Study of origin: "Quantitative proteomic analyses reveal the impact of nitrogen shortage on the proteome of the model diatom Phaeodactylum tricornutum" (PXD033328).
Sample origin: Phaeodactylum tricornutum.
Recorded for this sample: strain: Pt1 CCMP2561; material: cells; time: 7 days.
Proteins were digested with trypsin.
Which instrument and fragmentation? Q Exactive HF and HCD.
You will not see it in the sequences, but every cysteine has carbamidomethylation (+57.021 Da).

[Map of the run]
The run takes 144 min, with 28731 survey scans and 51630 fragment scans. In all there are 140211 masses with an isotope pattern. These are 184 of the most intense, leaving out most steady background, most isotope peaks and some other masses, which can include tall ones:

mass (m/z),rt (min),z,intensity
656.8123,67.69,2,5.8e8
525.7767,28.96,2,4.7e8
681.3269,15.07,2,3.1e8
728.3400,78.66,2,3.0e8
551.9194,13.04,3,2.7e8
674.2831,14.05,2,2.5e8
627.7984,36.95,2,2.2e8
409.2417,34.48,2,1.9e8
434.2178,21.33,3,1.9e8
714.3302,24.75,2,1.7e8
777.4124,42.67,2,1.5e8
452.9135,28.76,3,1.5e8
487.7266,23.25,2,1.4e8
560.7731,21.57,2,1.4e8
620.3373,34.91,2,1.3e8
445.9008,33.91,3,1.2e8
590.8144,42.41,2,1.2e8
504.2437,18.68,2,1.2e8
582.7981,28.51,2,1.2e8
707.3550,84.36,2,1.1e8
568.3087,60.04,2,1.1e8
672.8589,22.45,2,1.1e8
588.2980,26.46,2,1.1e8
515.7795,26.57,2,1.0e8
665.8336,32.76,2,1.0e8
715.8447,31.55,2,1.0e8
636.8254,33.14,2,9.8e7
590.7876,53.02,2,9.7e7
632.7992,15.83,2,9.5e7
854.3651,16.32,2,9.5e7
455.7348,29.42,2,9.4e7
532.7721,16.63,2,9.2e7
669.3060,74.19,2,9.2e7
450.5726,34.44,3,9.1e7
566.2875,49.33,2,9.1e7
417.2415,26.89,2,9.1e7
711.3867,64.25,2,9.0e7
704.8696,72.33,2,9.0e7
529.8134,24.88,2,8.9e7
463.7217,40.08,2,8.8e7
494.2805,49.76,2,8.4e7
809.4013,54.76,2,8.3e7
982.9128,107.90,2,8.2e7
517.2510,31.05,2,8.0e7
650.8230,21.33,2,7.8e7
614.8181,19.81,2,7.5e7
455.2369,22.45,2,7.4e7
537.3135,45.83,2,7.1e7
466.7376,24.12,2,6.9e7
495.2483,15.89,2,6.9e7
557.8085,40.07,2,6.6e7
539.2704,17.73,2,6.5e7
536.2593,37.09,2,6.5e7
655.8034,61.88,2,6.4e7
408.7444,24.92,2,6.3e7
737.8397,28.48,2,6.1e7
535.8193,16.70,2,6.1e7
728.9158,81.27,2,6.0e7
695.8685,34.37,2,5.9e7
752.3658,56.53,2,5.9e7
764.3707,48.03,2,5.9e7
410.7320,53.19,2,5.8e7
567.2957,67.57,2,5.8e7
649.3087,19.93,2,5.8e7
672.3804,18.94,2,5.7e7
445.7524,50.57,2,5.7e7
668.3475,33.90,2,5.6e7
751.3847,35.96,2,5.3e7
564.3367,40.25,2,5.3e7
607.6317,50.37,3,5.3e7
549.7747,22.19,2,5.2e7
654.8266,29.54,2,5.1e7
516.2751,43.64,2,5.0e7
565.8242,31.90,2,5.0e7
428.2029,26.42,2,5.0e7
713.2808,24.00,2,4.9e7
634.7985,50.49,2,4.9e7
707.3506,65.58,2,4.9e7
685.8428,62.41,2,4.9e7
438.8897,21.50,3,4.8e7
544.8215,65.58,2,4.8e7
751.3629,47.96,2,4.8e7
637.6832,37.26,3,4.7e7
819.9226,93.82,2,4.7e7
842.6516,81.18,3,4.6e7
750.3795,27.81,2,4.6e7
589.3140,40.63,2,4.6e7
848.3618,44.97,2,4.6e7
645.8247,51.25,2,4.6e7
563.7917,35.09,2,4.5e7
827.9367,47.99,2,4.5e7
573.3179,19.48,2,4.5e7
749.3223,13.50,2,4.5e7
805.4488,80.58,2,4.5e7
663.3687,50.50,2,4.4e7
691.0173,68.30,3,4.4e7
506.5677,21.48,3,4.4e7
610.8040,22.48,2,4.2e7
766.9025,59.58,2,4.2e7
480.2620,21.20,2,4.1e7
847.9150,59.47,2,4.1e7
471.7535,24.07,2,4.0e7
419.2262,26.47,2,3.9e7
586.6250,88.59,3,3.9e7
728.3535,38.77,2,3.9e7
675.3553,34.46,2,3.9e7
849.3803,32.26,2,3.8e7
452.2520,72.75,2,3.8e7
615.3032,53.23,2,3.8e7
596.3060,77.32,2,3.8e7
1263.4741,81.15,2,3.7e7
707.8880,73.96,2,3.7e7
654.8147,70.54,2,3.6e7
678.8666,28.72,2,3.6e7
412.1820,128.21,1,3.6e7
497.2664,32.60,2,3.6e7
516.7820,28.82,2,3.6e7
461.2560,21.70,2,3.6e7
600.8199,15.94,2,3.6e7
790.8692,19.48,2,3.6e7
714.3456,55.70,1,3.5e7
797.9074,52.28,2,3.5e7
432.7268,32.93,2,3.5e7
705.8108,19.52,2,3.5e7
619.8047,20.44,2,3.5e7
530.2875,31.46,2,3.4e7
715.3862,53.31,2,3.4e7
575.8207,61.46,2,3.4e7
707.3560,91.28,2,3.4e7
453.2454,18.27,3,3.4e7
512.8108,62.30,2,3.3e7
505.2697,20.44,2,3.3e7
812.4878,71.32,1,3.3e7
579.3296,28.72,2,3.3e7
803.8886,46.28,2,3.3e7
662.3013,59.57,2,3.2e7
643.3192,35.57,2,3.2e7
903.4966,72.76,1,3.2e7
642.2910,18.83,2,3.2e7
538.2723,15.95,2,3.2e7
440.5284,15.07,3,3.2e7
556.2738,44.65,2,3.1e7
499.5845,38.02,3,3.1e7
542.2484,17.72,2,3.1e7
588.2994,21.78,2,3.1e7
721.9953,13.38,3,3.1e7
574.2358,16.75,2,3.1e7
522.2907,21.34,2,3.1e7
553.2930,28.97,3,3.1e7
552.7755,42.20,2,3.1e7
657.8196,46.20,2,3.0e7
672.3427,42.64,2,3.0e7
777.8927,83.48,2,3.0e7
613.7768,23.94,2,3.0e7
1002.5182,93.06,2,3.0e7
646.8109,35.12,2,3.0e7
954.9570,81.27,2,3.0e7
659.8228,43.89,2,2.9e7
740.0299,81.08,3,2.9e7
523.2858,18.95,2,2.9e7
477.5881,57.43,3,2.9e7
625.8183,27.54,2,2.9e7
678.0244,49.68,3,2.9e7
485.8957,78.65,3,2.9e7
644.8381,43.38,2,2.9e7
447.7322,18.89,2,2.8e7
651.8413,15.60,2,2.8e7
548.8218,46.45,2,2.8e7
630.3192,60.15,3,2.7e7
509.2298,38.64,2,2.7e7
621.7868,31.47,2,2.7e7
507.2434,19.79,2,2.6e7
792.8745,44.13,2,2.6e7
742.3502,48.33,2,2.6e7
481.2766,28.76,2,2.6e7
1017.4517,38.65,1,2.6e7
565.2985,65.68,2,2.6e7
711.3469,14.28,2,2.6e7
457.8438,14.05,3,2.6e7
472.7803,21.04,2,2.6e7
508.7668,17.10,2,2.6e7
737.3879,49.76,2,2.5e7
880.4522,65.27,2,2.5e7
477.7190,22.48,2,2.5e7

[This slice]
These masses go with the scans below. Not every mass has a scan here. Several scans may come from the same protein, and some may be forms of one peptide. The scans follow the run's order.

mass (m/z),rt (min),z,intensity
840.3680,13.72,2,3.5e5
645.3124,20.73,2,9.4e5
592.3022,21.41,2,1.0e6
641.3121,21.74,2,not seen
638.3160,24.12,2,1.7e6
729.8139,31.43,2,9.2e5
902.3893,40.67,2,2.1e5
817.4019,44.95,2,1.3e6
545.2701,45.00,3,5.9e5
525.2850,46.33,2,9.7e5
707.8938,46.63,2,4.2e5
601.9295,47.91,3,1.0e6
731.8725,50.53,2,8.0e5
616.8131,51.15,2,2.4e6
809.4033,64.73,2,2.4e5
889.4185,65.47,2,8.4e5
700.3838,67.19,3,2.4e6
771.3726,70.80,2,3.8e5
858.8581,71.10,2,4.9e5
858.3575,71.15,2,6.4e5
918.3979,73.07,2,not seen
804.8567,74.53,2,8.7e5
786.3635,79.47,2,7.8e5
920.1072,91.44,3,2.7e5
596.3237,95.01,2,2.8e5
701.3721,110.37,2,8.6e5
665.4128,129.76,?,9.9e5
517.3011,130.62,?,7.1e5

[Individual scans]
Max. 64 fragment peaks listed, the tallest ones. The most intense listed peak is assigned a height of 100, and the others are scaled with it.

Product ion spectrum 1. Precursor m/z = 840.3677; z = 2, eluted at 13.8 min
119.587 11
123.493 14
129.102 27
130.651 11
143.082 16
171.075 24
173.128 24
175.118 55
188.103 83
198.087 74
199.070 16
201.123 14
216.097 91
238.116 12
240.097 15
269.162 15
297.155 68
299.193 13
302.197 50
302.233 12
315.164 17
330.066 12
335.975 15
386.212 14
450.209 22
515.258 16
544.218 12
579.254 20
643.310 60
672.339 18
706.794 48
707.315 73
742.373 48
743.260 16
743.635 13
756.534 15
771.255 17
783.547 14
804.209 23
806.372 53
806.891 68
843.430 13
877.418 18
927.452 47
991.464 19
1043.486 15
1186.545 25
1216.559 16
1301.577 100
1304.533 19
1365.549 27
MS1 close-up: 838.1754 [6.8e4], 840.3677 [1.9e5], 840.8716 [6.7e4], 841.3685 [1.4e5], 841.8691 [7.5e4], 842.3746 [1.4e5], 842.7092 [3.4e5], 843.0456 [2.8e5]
Peak assignments: 175.118 -> y1+, 450.209 -> y3+, 579.254 -> y4+, 707.315 -> y5+, 806.372 -> y6+, 877.418 -> y7+, 991.464 -> y8+, 1365.549 -> y12+, 216.097 -> b2+, 315.164 -> b3+, 386.212 -> y3-CH4SO+, 515.258 -> y4-CH4SO+, 643.310 -> y5-CH4SO+, 1186.545 -> y11-CH4SO+, 198.087 -> b2-H2O+, 199.070 -> b2-NH3+, 297.155 -> b3-H2O+, 188.103 -> a2+, 173.128 -> internal TV-CO, 201.123 -> internal TV
Peptide call: NTVDGSDNAVQEM(+15.99)QR [very high, 99%]
Source protein: Uncharacterized protein (PTTT1_LOCUS22946, A0A8J9SW11)

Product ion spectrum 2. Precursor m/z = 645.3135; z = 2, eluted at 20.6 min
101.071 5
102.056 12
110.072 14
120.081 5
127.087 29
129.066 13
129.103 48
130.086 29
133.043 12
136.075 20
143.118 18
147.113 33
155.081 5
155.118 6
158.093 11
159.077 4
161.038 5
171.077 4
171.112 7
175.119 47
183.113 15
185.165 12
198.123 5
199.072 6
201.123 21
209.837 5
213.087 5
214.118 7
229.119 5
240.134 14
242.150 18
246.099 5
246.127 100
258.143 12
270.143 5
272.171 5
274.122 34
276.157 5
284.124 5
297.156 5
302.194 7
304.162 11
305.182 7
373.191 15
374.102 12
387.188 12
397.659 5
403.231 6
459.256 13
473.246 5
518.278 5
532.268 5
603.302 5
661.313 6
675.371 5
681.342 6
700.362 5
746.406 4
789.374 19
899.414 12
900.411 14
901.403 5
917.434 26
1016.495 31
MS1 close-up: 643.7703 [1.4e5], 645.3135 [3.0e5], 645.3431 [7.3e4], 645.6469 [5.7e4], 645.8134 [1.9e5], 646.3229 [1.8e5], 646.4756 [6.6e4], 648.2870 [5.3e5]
Peak assignments: 175.119 -> y1+, 304.162 -> y2+, 403.231 -> y3+, 532.268 -> y4+, 661.313 -> y5+, 789.374 -> y6+, 917.434 -> y7+, 1016.495 -> y8+, 274.122 -> b2+, 373.191 -> b3+, 158.093 -> y1-NH3+, 899.414 -> y7-H2O+, 900.411 -> y7-NH3+, 133.043 -> a1+, 246.127 -> a2+, 201.123 -> internal EV-CO, 229.119 -> internal EV, 101.071 -> imm Q, 102.056 -> imm E
Peptide call: CLVQQEEVER [very high, 99%]
Source protein: Nucleoporin NSP1-like C-terminal domain-containing protein (PTTT1_LOCUS17489, A0A8J9T186)

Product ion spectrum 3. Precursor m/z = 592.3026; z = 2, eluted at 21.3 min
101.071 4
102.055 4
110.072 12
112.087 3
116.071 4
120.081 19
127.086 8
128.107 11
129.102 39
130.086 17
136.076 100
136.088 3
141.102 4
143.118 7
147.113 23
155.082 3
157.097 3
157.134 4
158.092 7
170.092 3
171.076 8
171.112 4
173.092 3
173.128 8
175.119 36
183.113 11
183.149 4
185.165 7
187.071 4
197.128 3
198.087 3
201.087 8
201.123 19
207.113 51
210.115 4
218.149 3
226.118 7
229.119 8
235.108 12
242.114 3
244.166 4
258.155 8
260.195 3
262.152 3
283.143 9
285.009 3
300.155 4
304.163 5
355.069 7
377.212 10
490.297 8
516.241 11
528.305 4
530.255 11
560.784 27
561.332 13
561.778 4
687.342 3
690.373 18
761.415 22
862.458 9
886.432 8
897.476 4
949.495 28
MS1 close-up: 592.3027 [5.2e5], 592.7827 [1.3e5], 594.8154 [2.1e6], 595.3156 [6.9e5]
Peak assignments: 175.119 -> y1+, 377.212 -> y3+, 490.297 -> y4+, 561.332 -> y5+, 690.373 -> y6+, 761.415 -> y7+, 862.458 -> y8+, 949.495 -> y9+, 235.108 -> b2+, 158.092 -> y1-NH3+, 258.155 -> y2-H2O+, 207.113 -> a2+, 155.082 -> internal TA-H2O, 173.092 -> internal TA, 201.087 -> internal AE, 102.055 -> imm E, 112.087 -> imm R-NH3, 136.076 -> imm Y
Peptide call: AYSTAEAITTR [very high, 99%]
Source protein: Nucleoporin NSP1-like C-terminal domain-containing protein (PTTT1_LOCUS17489, A0A8J9T186)

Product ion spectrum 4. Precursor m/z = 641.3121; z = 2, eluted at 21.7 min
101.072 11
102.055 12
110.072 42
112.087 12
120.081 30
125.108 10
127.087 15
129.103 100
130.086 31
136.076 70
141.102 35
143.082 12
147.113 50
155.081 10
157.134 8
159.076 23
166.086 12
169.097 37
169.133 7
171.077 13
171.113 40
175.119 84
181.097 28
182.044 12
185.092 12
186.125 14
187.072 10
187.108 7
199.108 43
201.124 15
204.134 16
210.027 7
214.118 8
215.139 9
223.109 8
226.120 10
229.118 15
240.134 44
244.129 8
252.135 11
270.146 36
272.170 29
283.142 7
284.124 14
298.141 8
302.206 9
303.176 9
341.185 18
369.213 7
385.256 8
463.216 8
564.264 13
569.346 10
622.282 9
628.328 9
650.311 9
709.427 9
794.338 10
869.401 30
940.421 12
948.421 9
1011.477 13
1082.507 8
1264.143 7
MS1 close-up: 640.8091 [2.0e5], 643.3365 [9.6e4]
Peak assignments: 147.113 -> y1+, 204.134 -> y2+, 463.216 -> y5+, 564.264 -> y6+, 869.401 -> y9+, 1011.477 -> y11+, 1082.507 -> y12+, 199.108 -> b2+, 270.146 -> b3+, 341.185 -> b4+, 129.103 -> y1-H2O+, 130.086 -> y1-NH3+, 186.125 -> y2-H2O+, 187.108 -> y2-NH3+, 181.097 -> b2-H2O+, 252.135 -> b3-H2O+, 171.113 -> a2+, 214.118 -> internal AAA, 240.134 -> internal PAA, 120.081 -> imm F
Peptide call: TPAAASAFTGSDGK isolated at M+1 [very high, 99%]
Source protein: Nucleoporin NSP1-like C-terminal domain-containing protein (PTTT1_LOCUS17489, A0A8J9T186)

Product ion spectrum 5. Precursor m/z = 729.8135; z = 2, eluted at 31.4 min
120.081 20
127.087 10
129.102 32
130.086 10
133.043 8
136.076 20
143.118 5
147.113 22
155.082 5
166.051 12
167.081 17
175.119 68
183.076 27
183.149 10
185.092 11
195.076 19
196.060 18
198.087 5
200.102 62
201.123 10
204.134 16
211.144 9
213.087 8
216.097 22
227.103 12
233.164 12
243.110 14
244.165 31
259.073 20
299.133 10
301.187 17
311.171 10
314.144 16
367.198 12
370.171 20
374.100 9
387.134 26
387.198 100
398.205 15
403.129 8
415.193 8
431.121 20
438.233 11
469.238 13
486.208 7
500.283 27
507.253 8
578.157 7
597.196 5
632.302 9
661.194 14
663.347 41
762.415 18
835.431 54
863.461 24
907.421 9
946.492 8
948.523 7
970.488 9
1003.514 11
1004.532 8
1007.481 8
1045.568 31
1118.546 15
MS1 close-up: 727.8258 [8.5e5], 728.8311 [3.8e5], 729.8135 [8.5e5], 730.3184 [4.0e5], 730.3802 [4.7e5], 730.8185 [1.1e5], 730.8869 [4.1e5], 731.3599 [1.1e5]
Peak assignments: 175.119 -> y1+, 387.198 -> y3+, 500.283 -> y4+, 663.347 -> y5+, 762.415 -> y6+, 863.461 -> y7+, 370.171 -> y3-NH3+, 1003.514 -> y9-CH4SO+, 1118.546 -> y10-CH4SO+, 213.087 -> b2-CH4SO+, 259.073 -> b2-H2O+, 374.100 -> b3-H2O+, 431.121 -> b4-H2O+, 578.157 -> b5-H2O+, 136.076 -> imm Y
Peptide call: EM(+15.99)DGM(+15.99)TVYIPDR [very high, 99%]
Source protein: Uncharacterized protein (PHATRDRAFT_49464, B7GAP1)
Probably co-isolated: AQNTPLPSNVAYGK (2+), giving 147.113 -> y1+, 200.102 -> b2+, 204.134 -> y2+, 314.144 -> b3+, 367.198 -> y3+, 415.193 -> b4+, 438.233 -> y4+, 835.431 -> y8+, 1045.568 -> y10+

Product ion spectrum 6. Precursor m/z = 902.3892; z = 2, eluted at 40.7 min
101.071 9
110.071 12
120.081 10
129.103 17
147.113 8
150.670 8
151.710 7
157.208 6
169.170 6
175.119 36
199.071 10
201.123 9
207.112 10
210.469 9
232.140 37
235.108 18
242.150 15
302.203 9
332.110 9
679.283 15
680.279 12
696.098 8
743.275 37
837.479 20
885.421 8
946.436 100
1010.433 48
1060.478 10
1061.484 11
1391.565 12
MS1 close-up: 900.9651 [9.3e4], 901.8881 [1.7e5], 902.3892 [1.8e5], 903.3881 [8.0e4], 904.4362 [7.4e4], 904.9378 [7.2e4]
Peak assignments: 175.119 -> y1+, 743.275 -> y6+, 1010.433 -> y9+, 235.108 -> b2+, 679.283 -> b6+, 1060.478 -> b10+, 946.436 -> y9-CH4SO+, 207.112 -> a2+, 120.081 -> imm F, 1061.484 -> b10+ iso1
Peptide call: FSIDDTNPAVSM(+15.99)SCSR isolated at M+1 [moderate, 80%]; none of these [very low, 20%]
Source protein: Uncharacterized protein (PHATRDRAFT_49015, B7G975), if the peptide is right

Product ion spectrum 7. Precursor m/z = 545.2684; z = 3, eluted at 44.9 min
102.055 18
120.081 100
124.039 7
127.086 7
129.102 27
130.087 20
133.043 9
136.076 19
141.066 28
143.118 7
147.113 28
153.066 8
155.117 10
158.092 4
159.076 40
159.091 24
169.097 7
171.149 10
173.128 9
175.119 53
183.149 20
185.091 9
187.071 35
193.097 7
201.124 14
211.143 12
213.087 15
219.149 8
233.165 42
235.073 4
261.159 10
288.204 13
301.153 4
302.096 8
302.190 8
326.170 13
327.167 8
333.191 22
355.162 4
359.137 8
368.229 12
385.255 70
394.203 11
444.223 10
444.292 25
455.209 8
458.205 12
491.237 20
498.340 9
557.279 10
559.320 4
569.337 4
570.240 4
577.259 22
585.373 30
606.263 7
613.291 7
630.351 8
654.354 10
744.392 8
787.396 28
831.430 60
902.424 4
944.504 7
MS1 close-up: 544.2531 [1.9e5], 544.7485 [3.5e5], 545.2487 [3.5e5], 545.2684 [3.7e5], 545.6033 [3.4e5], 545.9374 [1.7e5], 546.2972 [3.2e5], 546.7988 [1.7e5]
Peak assignments: 175.119 -> y1+, 288.204 -> y2+, 385.255 -> y3+, 498.340 -> y4+, 585.373 -> y5+, 359.137 -> b3+, 458.205 -> b4+, 557.279 -> b5+, 158.092 -> y1-NH3+, 368.229 -> y3-NH3+, 102.055 -> imm E
Peptide call: NPM(+15.99)VVEESM(+15.99)SIPLR [very high, 99%]
Source protein: NADH dehydrogenase [ubiquinone] flavoprotein 1, mitochondrial (PHATR_43944, B5Y4V1)

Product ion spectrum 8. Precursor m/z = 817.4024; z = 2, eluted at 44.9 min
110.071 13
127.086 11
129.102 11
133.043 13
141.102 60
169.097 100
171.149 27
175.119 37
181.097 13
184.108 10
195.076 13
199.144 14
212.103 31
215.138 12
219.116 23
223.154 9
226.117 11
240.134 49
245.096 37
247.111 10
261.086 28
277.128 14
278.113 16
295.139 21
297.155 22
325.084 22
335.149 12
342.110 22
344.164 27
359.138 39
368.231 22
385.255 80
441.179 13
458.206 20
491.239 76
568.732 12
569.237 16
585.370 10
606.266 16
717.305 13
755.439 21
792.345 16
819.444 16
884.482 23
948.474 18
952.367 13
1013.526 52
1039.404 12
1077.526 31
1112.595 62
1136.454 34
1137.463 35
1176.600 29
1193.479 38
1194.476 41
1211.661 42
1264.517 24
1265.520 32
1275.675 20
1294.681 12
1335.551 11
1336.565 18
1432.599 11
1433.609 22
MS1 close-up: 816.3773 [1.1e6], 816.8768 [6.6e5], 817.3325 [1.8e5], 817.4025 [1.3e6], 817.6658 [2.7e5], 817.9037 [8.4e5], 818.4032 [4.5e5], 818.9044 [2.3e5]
The same neutral mass as scan 7, in a different charge state and at about the same time. Shared peaks include scan 7's b3+, b4+, y1+, y3+ and y5+.
Peak assignments: 175.119 -> y1+, 385.255 -> y3+, 585.370 -> y5+, 819.444 -> y7+, 948.474 -> y8+, 1077.526 -> y9+, 1176.600 -> y10+, 1275.675 -> y11+, 212.103 -> b2+, 359.138 -> b3+, 458.206 -> b4+, 1136.454 -> b10+, 368.231 -> y3-NH3+, 755.439 -> y7-CH4SO+, 884.482 -> y8-CH4SO+, 1013.526 -> y9-CH4SO+, 1112.595 -> y10-CH4SO+, 1211.661 -> y11-CH4SO+, 195.076 -> b2-NH3+, 295.139 -> b3-CH4SO+, 342.110 -> b3-NH3+, 441.179 -> b4-NH3+, 184.108 -> a2+, 344.164 -> internal PM(+15.99)V, 1137.463 -> b10+ iso1
Peptide call: NPM(+15.99)VVEESM(+15.99)SIPLR [very high, 99%]
Source protein: NADH dehydrogenase [ubiquinone] flavoprotein 1, mitochondrial (PHATR_43944, B5Y4V1)
Probably co-isolated: VVPAAGPSCWDGVCR (2+), giving 199.144 -> b2+, 335.149 -> y2+, 491.239 -> y4+, 606.266 -> y5+, 792.345 -> y6+, 1039.404 -> y8+, 1193.479 -> y10+, 1264.517 -> y11+, 1335.551 -> y12+, 1432.599 -> y13+

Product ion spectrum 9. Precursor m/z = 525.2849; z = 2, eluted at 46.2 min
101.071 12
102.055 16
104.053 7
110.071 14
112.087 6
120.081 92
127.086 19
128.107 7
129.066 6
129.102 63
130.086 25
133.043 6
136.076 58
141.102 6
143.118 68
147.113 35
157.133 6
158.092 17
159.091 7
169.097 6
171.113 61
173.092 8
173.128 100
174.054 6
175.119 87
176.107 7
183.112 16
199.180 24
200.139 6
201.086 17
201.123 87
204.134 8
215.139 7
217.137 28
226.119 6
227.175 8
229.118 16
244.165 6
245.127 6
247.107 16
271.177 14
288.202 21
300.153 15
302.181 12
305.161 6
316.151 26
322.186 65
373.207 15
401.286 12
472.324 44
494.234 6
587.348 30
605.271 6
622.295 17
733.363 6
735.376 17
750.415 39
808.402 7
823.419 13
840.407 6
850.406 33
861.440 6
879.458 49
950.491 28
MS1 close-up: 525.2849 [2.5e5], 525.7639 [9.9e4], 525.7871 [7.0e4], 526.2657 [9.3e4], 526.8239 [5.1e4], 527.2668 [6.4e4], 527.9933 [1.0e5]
Peak assignments: 175.119 -> y1+, 288.202 -> y2+, 401.286 -> y3+, 472.324 -> y4+, 587.348 -> y5+, 750.415 -> y6+, 879.458 -> y7+, 950.491 -> y8+, 171.113 -> b2+, 300.153 -> b3+, 158.092 -> y1-NH3+, 271.177 -> y2-NH3+, 861.440 -> y7-H2O+, 143.118 -> a2+, 102.055 -> imm E, 112.087 -> imm R-NH3, 136.076 -> imm Y
Peptide call: VAEYDAILR [very high, 99%]
Source protein: Nucleoporin NSP1-like C-terminal domain-containing protein (PTTT1_LOCUS17489, A0A8J9T186)

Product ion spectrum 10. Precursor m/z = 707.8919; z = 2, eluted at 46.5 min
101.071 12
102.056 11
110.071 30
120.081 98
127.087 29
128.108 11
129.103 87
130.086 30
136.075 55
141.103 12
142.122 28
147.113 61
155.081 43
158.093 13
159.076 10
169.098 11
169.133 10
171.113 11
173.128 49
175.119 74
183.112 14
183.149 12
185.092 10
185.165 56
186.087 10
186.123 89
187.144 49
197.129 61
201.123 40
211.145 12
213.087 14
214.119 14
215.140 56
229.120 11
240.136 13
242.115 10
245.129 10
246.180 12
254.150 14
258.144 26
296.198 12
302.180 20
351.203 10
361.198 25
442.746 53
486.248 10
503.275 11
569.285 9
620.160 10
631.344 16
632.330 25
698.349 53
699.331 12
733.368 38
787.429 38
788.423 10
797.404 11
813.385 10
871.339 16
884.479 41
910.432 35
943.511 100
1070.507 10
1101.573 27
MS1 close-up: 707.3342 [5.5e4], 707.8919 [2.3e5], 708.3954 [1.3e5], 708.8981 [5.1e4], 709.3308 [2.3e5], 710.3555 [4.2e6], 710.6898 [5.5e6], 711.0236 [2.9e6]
Peak assignments: 147.113 -> y1+, 246.180 -> y2+, 503.275 -> y4+, 632.330 -> y5+, 733.368 -> y6+, 943.511 -> y8+, 1101.573 -> y10+, 215.140 -> b2+, 129.103 -> y1-H2O+, 130.086 -> y1-NH3+, 486.248 -> y4-NH3+, 197.129 -> b2-H2O+, 296.198 -> b3-H2O+, 187.144 -> a2+, 240.136 -> internal TVG-H2O, 258.144 -> internal TVG, 101.071 -> imm Q, 102.056 -> imm E
Peptide call: LTVGTPLTEQEVK [very high, 99%]
Source protein: Serine/threonine-protein phosphatase (PTTT1_LOCUS21611, A0A8J9SLC9)

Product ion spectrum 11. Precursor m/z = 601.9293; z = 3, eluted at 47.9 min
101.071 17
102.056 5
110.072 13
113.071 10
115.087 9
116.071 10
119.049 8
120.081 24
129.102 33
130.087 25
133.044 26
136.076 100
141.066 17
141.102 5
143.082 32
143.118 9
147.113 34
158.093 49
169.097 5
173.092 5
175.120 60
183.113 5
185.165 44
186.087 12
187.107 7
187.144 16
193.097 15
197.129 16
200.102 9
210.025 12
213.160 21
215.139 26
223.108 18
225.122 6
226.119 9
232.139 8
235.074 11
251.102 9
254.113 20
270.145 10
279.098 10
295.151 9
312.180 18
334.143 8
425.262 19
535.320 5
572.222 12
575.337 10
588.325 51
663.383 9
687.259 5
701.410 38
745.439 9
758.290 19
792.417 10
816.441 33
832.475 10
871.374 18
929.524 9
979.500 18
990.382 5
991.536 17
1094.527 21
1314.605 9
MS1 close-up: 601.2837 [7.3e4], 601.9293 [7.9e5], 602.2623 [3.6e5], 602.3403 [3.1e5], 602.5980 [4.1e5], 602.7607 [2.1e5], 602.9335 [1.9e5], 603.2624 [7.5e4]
Peak assignments: 175.120 -> y1+, 312.180 -> y2+, 425.262 -> y3+, 588.325 -> y4+, 701.410 -> y5+, 816.441 -> y6+, 979.500 -> y7+, 1094.527 -> y8+, 1314.605 -> y10+, 186.087 -> b2+, 295.151 -> y2-NH3+, 158.093 -> a2+, 110.072 -> imm H, 133.044 -> imm C(cam), 136.076 -> imm Y
Peptide call: NACGSGYDYDIYLHR [very high, 99%]
Source protein: NADH dehydrogenase [ubiquinone] flavoprotein 1, mitochondrial (PHATR_43944, B5Y4V1)

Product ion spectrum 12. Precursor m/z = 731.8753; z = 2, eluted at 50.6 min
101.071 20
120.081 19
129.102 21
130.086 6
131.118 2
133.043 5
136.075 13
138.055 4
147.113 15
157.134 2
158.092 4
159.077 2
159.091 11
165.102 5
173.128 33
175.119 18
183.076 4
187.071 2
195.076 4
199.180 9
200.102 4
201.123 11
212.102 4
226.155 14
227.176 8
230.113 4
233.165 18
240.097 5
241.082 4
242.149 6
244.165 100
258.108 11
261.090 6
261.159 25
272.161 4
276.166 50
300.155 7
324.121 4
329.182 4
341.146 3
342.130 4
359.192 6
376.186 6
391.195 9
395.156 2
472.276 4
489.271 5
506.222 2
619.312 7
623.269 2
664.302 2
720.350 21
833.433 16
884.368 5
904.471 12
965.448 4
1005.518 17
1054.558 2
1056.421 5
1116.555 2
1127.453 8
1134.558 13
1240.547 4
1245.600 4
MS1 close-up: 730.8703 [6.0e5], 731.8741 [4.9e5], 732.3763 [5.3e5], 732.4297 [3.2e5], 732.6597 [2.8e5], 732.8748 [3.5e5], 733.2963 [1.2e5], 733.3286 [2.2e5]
Peak assignments: 175.119 -> y1+, 276.166 -> y2+, 391.195 -> y3+, 506.222 -> y4+, 619.312 -> y5+, 720.350 -> y6+, 833.433 -> y7+, 904.471 -> y8+, 1005.518 -> y9+, 1134.558 -> y10+, 201.123 -> b2+, 329.182 -> b3+, 158.092 -> y1-NH3+, 1116.555 -> y10-H2O+, 1245.600 -> y11-NH3+, 1054.558 -> b10-H2O+, 173.128 -> a2+, 101.071 -> imm Q
Peptide call: SLQETALTLDDTR [very high, 99%]
Source protein: Nucleoporin NSP1-like C-terminal domain-containing protein (PTTT1_LOCUS17489, A0A8J9T186)

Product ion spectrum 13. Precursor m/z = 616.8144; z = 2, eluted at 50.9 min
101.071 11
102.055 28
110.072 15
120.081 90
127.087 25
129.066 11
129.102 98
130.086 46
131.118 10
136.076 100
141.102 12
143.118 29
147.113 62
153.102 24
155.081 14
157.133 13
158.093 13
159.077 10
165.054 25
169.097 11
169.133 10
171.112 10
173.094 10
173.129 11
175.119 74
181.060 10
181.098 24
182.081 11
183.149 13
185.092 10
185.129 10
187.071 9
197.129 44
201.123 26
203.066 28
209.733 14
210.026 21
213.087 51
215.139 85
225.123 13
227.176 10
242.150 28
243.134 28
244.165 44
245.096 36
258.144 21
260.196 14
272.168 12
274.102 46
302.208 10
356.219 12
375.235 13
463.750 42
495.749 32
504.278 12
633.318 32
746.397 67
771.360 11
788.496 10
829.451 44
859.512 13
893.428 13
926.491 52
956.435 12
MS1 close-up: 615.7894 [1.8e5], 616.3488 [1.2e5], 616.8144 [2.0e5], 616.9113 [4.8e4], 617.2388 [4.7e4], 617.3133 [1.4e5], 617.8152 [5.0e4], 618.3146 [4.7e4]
Peak assignments: 175.119 -> y1+, 375.235 -> y3+, 504.278 -> y4+, 633.318 -> y5+, 746.397 -> y6+, 893.428 -> y7+, 495.749 -> y8++, 243.134 -> b2+, 158.093 -> y1-NH3+, 926.491 -> y8-CH4SO+, 463.750 -> y8-CH4SO++, 225.123 -> b2-H2O+, 102.055 -> a1+, 215.139 -> a2+
Peptide call: EIPM(+15.99)LEEISR [very high, 99%]
Source protein: NADH dehydrogenase [ubiquinone] flavoprotein 1, mitochondrial (PHATR_43944, B5Y4V1)

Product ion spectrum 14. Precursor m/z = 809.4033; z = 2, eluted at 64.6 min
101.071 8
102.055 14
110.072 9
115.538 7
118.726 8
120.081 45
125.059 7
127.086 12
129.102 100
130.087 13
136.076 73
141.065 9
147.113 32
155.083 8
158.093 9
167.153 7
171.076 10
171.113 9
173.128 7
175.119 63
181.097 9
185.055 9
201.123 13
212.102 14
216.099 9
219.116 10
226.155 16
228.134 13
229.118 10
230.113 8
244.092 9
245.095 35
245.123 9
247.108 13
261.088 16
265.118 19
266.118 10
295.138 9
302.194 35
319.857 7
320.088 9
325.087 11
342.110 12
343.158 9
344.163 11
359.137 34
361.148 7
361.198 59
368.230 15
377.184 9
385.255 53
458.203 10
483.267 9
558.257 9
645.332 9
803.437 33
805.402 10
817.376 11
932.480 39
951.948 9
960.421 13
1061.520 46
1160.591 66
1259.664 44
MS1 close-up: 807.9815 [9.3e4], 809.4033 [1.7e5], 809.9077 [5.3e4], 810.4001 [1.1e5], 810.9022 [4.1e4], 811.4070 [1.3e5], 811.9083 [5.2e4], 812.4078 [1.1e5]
Against scan 7, this peptide measures about 15.99 Da lighter. The peaks in common include scan 7's b3+, b4+, y1+ and y3+.
Peak assignments: 175.119 -> y1+, 385.255 -> y3+, 803.437 -> y7+, 932.480 -> y8+, 1061.520 -> y9+, 1160.591 -> y10+, 1259.664 -> y11+, 212.102 -> b2+, 359.137 -> b3+, 458.203 -> b4+, 158.093 -> y1-NH3+, 368.230 -> y3-NH3+, 295.138 -> b3-CH4SO+, 342.110 -> b3-NH3+, 344.163 -> internal PM(+15.99)V, 102.055 -> imm E
Peptide call: NPM(+15.99)VVEESMSIPLR [very high, 99%]
Source protein: NADH dehydrogenase [ubiquinone] flavoprotein 1, mitochondrial (PHATR_43944, B5Y4V1)

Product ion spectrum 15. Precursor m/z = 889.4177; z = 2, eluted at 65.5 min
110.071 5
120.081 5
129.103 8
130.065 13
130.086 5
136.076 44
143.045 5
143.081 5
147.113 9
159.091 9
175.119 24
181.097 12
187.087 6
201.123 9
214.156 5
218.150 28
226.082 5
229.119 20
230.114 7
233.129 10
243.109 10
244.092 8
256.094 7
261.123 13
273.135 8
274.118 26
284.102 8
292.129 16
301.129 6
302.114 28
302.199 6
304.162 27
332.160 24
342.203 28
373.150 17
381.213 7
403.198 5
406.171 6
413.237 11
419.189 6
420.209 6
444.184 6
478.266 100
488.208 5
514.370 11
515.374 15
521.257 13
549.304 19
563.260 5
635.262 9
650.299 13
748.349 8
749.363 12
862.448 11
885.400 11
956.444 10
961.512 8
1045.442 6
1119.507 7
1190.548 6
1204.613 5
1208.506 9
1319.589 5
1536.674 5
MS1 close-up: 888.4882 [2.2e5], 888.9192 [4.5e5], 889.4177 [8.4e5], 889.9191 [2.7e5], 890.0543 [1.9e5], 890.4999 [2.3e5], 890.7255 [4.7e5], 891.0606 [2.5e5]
Peak assignments: 147.113 -> y1+, 218.150 -> y2+, 420.209 -> y4+, 521.257 -> y5+, 650.299 -> y6+, 749.363 -> y7+, 862.448 -> y8+, 961.512 -> y9+, 1204.613 -> y11+, 302.114 -> b2+, 373.150 -> b3+, 444.184 -> b4+, 129.103 -> y1-H2O+, 130.086 -> y1-NH3+, 201.123 -> y2-NH3+, 284.102 -> b2-H2O+, 274.118 -> a2+, 342.203 -> internal EVL, 159.091 -> imm W
Peptide call: DWAAENEVLVETSDAK isolated at M+1 [high, 90%]

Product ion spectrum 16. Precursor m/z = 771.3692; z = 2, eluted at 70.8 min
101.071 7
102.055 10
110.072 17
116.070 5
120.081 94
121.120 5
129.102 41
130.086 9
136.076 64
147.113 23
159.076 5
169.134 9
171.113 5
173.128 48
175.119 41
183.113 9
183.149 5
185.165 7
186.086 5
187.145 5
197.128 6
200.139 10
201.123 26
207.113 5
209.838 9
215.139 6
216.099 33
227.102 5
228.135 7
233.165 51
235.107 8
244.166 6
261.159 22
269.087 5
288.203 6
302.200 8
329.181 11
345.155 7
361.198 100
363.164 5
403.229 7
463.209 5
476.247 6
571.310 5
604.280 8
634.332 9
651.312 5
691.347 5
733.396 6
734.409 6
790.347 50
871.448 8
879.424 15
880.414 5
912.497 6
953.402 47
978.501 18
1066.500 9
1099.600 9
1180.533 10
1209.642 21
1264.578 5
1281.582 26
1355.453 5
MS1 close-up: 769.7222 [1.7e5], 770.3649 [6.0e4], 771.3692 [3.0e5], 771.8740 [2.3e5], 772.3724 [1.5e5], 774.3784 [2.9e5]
Peak assignments: 175.119 -> y1+, 361.198 -> y2+, 604.280 -> y4+, 790.347 -> y6+, 953.402 -> y7+, 1180.533 -> y9+, 1281.582 -> y10+, 261.159 -> b2+, 476.247 -> b4+, 1066.500 -> b9+, 233.165 -> a2+, 200.139 -> internal NL-CO, 216.099 -> internal TN, 228.135 -> internal NL, 329.181 -> internal TNL, 345.155 -> internal FTN-H2O, 363.164 -> internal FTN, 101.071 -> imm Q, 102.055 -> imm E, 120.081 -> imm F, 136.076 -> imm Y
Peptide call: IFTNLYGEQDWR [very high, 99%]
Source protein: NADH dehydrogenase [ubiquinone] flavoprotein 1, mitochondrial (PHATR_43944, B5Y4V1)

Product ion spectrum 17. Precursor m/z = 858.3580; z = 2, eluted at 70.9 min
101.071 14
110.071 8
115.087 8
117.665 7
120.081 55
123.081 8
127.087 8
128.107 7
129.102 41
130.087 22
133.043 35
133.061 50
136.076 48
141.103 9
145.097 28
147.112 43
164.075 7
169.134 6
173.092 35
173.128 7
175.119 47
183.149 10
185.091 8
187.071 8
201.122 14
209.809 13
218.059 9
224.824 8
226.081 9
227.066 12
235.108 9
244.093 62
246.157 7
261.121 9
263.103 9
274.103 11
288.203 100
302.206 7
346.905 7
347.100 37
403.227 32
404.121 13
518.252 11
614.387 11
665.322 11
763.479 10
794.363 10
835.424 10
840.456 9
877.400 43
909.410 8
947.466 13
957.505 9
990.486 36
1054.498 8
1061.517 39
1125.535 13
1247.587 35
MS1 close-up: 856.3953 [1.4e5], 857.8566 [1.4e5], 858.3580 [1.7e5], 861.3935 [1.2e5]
Peak assignments: 175.119 -> y1+, 288.203 -> y2+, 403.227 -> y3+, 518.252 -> y4+, 665.322 -> y5+, 794.363 -> y6+, 1054.498 -> y8+, 1125.535 -> y9+, 244.093 -> b2+, 404.121 -> b3+, 877.400 -> y7-CH4SO+, 990.486 -> y8-CH4SO+, 1061.517 -> y9-CH4SO+, 1247.587 -> y11-CH4SO+, 226.081 -> b2-H2O+, 227.066 -> b2-NH3+, 347.100 -> internal CGE, 101.071 -> imm Q, 120.081 -> imm F, 133.043 -> imm C(cam)
Peptide call: DQCGEALM(+15.99)EFDDLR isolated at M+1 [very high, 99%]
Source protein: NADH dehydrogenase [ubiquinone] flavoprotein 1, mitochondrial (PHATR_43944, B5Y4V1)

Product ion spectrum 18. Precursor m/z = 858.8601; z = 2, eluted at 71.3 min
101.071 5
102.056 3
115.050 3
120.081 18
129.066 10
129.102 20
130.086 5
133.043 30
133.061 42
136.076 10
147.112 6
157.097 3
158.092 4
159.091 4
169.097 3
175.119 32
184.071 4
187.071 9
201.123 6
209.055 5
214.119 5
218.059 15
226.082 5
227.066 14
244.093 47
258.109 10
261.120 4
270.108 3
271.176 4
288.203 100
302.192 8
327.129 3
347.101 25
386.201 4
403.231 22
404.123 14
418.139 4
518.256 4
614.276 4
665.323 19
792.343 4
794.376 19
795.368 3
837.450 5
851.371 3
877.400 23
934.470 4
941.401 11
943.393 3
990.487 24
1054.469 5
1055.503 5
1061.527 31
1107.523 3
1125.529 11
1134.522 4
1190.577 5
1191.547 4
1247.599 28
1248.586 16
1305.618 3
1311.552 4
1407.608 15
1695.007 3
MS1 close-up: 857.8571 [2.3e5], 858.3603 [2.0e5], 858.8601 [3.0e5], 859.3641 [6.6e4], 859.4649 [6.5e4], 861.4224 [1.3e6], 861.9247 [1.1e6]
Peak assignments: 175.119 -> y1+, 288.203 -> y2+, 403.231 -> y3+, 518.256 -> y4+, 665.323 -> y5+, 794.376 -> y6+, 941.401 -> y7+, 1125.529 -> y9+, 244.093 -> b2+, 404.123 -> b3+, 158.092 -> y1-NH3+, 271.176 -> y2-NH3+, 386.201 -> y3-NH3+, 877.400 -> y7-CH4SO+, 990.487 -> y8-CH4SO+, 1061.527 -> y9-CH4SO+, 1107.523 -> y9-H2O+, 226.082 -> b2-H2O+, 227.066 -> b2-NH3+, 187.071 -> internal GE, 218.059 -> internal CG, 258.109 -> internal GEA, 347.101 -> internal CGE, 418.139 -> internal CGEA, 101.071 -> imm Q, 102.056 -> imm E, 120.081 -> imm F, 133.043 -> imm C(cam)
Peptide call: DQCGEALM(+15.99)EFDDLR isolated at M+2 [very high, 99%]
Source protein: NADH dehydrogenase [ubiquinone] flavoprotein 1, mitochondrial (PHATR_43944, B5Y4V1)

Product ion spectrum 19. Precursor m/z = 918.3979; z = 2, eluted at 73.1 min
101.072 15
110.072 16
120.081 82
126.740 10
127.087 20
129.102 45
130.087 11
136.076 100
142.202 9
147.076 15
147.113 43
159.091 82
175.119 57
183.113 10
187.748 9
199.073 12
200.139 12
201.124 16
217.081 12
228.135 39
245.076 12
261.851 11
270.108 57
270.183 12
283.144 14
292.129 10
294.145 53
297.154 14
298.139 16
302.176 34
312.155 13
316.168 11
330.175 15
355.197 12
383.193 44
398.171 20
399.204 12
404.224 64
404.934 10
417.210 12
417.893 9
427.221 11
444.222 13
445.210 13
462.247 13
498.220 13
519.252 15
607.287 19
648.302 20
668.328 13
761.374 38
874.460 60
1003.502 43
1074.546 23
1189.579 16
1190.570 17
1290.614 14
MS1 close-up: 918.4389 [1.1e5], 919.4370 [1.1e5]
Peak assignments: 175.119 -> y1+, 404.224 -> y4+, 519.252 -> y5+, 761.374 -> y7+, 874.460 -> y8+, 1003.502 -> y9+, 1074.546 -> y10+, 1189.579 -> y11+, 1290.614 -> y12+, 245.076 -> b2+, 330.175 -> y3-NH3+, 217.081 -> a2+, 159.091 -> imm W
Peptide call: EDWDTDAELLEDGATR [very high, 99%]
Source protein: Uncharacterized protein (PHATRDRAFT_49015, B7G975)

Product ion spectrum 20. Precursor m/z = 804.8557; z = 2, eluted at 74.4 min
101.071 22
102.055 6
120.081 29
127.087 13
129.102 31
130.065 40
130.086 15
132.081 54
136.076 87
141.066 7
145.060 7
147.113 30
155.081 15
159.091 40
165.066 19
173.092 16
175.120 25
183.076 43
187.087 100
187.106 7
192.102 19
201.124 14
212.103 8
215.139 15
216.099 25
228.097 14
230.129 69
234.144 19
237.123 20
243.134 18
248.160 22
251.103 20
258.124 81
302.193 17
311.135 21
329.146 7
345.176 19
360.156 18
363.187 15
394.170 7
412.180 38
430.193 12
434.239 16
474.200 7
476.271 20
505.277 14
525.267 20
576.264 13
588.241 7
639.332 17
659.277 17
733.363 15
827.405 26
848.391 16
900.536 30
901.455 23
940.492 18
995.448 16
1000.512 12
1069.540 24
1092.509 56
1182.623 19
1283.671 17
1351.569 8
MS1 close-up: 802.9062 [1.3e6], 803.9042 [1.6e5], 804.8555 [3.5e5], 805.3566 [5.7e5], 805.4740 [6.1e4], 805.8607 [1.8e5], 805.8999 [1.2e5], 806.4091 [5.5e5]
Peak assignments: 147.113 -> y1+, 248.160 -> y2+, 434.239 -> y3+, 505.277 -> y4+, 733.363 -> y6+, 848.391 -> y7+, 995.448 -> y8+, 1092.509 -> y9+, 258.124 -> b2+, 129.102 -> y1-H2O+, 130.086 -> y1-NH3+, 230.129 -> a2+, 360.156 -> internal DPF, 474.200 -> internal PFDN, 588.241 -> internal PFDNN, 659.277 -> internal PFDNNA, 120.081 -> imm F, 159.091 -> imm W
Peptide call: AWSGDPFDNNAWTK [very high, 99%]
Source protein: NADH dehydrogenase [ubiquinone] flavoprotein 1, mitochondrial (PHATR_43944, B5Y4V1)

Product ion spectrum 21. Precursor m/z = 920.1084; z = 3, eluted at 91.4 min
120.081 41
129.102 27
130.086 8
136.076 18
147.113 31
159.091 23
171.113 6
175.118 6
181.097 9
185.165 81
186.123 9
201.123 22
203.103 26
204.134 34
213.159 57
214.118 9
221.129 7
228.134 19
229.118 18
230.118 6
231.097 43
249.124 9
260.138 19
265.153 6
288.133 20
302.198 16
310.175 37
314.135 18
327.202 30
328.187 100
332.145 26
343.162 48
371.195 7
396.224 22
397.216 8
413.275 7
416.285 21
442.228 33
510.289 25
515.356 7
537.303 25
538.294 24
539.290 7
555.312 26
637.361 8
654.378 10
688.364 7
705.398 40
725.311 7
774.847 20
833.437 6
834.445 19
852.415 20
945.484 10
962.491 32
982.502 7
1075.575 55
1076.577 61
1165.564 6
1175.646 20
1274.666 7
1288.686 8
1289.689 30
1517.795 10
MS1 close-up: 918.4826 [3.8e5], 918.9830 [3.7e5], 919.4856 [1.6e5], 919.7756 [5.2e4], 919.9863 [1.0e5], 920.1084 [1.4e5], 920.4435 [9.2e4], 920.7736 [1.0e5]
Peak assignments: 147.113 -> y1+, 204.134 -> y2+, 416.285 -> y4+, 515.356 -> y5+, 1274.666 -> y12+, 688.364 -> y13++, 982.502 -> y19++, 231.097 -> b2+, 332.145 -> b3+, 129.102 -> y1-H2O+, 130.086 -> y1-NH3+, 186.123 -> y2-H2O+, 314.135 -> b3-H2O+, 203.103 -> a2+, 120.081 -> imm F, 136.076 -> imm Y, 159.091 -> imm W
Peptide call: TETWFEPTFGEGTTSGYDHVVLVGK isolated at M+1 [high, 90%]
Source protein: Uncharacterized protein (PHATRDRAFT_49464, B7GAP1)

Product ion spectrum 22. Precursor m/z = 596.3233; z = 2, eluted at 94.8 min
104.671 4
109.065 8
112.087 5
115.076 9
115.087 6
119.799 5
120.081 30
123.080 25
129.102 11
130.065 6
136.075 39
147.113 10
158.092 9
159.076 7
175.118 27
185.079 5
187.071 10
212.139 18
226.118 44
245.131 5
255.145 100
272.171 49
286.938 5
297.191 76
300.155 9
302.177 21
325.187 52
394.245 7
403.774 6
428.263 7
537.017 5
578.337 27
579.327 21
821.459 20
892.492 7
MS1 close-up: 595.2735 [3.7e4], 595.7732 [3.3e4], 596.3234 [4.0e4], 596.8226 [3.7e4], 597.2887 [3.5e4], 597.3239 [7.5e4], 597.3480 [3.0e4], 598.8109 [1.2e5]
Peak assignments: 175.118 -> y1+, 821.459 -> y7+, 892.492 -> y8+, 187.071 -> b2+, 300.155 -> b3+, 158.092 -> y1-NH3+, 159.076 -> a2+, 112.087 -> imm R-NH3, 136.075 -> imm Y
Peptide call: DALAYVAEALR [low, 50%]; none of these [low, 50%]
Source protein: Nucleoporin NSP1-like C-terminal domain-containing protein (PTTT1_LOCUS17489, A0A8J9T186), if the peptide is right

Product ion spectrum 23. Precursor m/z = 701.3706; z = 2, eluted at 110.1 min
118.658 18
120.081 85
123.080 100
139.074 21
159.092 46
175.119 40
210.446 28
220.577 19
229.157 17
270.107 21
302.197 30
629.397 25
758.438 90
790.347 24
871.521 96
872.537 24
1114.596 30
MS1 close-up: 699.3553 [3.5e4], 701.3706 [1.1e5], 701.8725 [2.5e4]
Peak assignments: 175.119 -> y1+, 629.397 -> y5+, 758.438 -> y6+, 871.521 -> y7+, 270.107 -> b3-H2O+, 159.092 -> imm W
Peptide call: EGTGWLEDILIR [high, 90%]
Source protein: NADH dehydrogenase [ubiquinone] flavoprotein 1, mitochondrial (PHATR_43944, B5Y4V1)

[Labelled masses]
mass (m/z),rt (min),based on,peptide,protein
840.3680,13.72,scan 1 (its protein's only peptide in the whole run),NTVDGSDNAVQEM(+15.99)QR,Uncharacterized protein (A0A8J9SW11) (rests on one peptide)
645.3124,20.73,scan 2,CLVQQEEVER,Nucleoporin NSP1-like C-terminal domain-containing protein (A0A8J9T186)
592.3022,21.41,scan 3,AYSTAEAITTR,Nucleoporin NSP1-like C-terminal domain-containing protein (A0A8J9T186)
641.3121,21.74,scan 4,TPAAASAFTGSDGK isolated at M+1,Nucleoporin NSP1-like C-terminal domain-containing protein (A0A8J9T186)
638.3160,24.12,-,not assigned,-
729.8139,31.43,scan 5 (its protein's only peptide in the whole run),EM(+15.99)DGM(+15.99)TVYIPDR,Uncharacterized protein (B7GAP1) (rests on one peptide)
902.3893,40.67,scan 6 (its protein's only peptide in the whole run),FSIDDTNPAVSM(+15.99)SCSR isolated at M+1 (uncertain),"Uncharacterized protein (B7G975), if the peptide is right (rests on one peptide)"
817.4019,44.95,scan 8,NPM(+15.99)VVEESM(+15.99)SIPLR,"NADH dehydrogenase [ubiquinone] flavoprotein 1, mitochondrial (B5Y4V1)"
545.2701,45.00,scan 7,NPM(+15.99)VVEESM(+15.99)SIPLR,"NADH dehydrogenase [ubiquinone] flavoprotein 1, mitochondrial (B5Y4V1)"
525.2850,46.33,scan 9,VAEYDAILR,Nucleoporin NSP1-like C-terminal domain-containing protein (A0A8J9T186)
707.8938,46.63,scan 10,LTVGTPLTEQEVK,Serine/threonine-protein phosphatase (A0A8J9SLC9)
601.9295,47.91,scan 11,NACGSGYDYDIYLHR,"NADH dehydrogenase [ubiquinone] flavoprotein 1, mitochondrial (B5Y4V1)"
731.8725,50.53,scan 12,SLQETALTLDDTR,Nucleoporin NSP1-like C-terminal domain-containing protein (A0A8J9T186)
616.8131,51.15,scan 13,EIPM(+15.99)LEEISR,"NADH dehydrogenase [ubiquinone] flavoprotein 1, mitochondrial (B5Y4V1)"
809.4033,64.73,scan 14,NPM(+15.99)VVEESMSIPLR,"NADH dehydrogenase [ubiquinone] flavoprotein 1, mitochondrial (B5Y4V1)"
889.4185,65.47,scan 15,DWAAENEVLVETSDAK isolated at M+1,-
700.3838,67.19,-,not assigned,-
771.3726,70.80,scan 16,IFTNLYGEQDWR,"NADH dehydrogenase [ubiquinone] flavoprotein 1, mitochondrial (B5Y4V1)"
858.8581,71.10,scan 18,DQCGEALM(+15.99)EFDDLR isolated at M+2,"NADH dehydrogenase [ubiquinone] flavoprotein 1, mitochondrial (B5Y4V1)"
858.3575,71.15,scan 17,DQCGEALM(+15.99)EFDDLR isolated at M+1,"NADH dehydrogenase [ubiquinone] flavoprotein 1, mitochondrial (B5Y4V1)"
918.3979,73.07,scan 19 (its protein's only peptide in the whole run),EDWDTDAELLEDGATR,Uncharacterized protein (B7G975) (rests on one peptide)
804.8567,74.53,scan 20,AWSGDPFDNNAWTK,"NADH dehydrogenase [ubiquinone] flavoprotein 1, mitochondrial (B5Y4V1)"
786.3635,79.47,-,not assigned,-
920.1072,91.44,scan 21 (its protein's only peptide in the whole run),TETWFEPTFGEGTTSGYDHVVLVGK isolated at M+1,Uncharacterized protein (B7GAP1) (rests on one peptide)
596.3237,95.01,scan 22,DALAYVAEALR (uncertain),"Nucleoporin NSP1-like C-terminal domain-containing protein (A0A8J9T186), if the peptide is right"
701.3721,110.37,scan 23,EGTGWLEDILIR,"NADH dehydrogenase [ubiquinone] flavoprotein 1, mitochondrial (B5Y4V1)"
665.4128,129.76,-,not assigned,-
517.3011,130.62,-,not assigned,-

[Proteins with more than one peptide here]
- Scans 2, 3, 4, 9 and 12: 5 peptides of Nucleoporin NSP1-like C-terminal domain-containing protein (PTTT1_LOCUS17489, A0A8J9T186). These scans cover residues 220-233, 356-364, 380-389, 434-444 and 451-463 of its 509 residues. Scan 22 may belong here too.
- Scans 5 and 21: 2 peptides of Uncharacterized protein (PHATRDRAFT_49464, B7GAP1). These scans cover residues 161-185 and 225-236 of its 242 residues.
- Scans 7, 8, 11, 13, 14, 16, 17, 18, 20 and 23: 7 peptides of NADH dehydrogenase [ubiquinone] flavoprotein 1, mitochondrial (PHATR_43944, B5Y4V1). These scans cover residues 45-56, 189-203, 288-301, 334-347, 391-402, 412-421 and 469-482 of its 493 residues.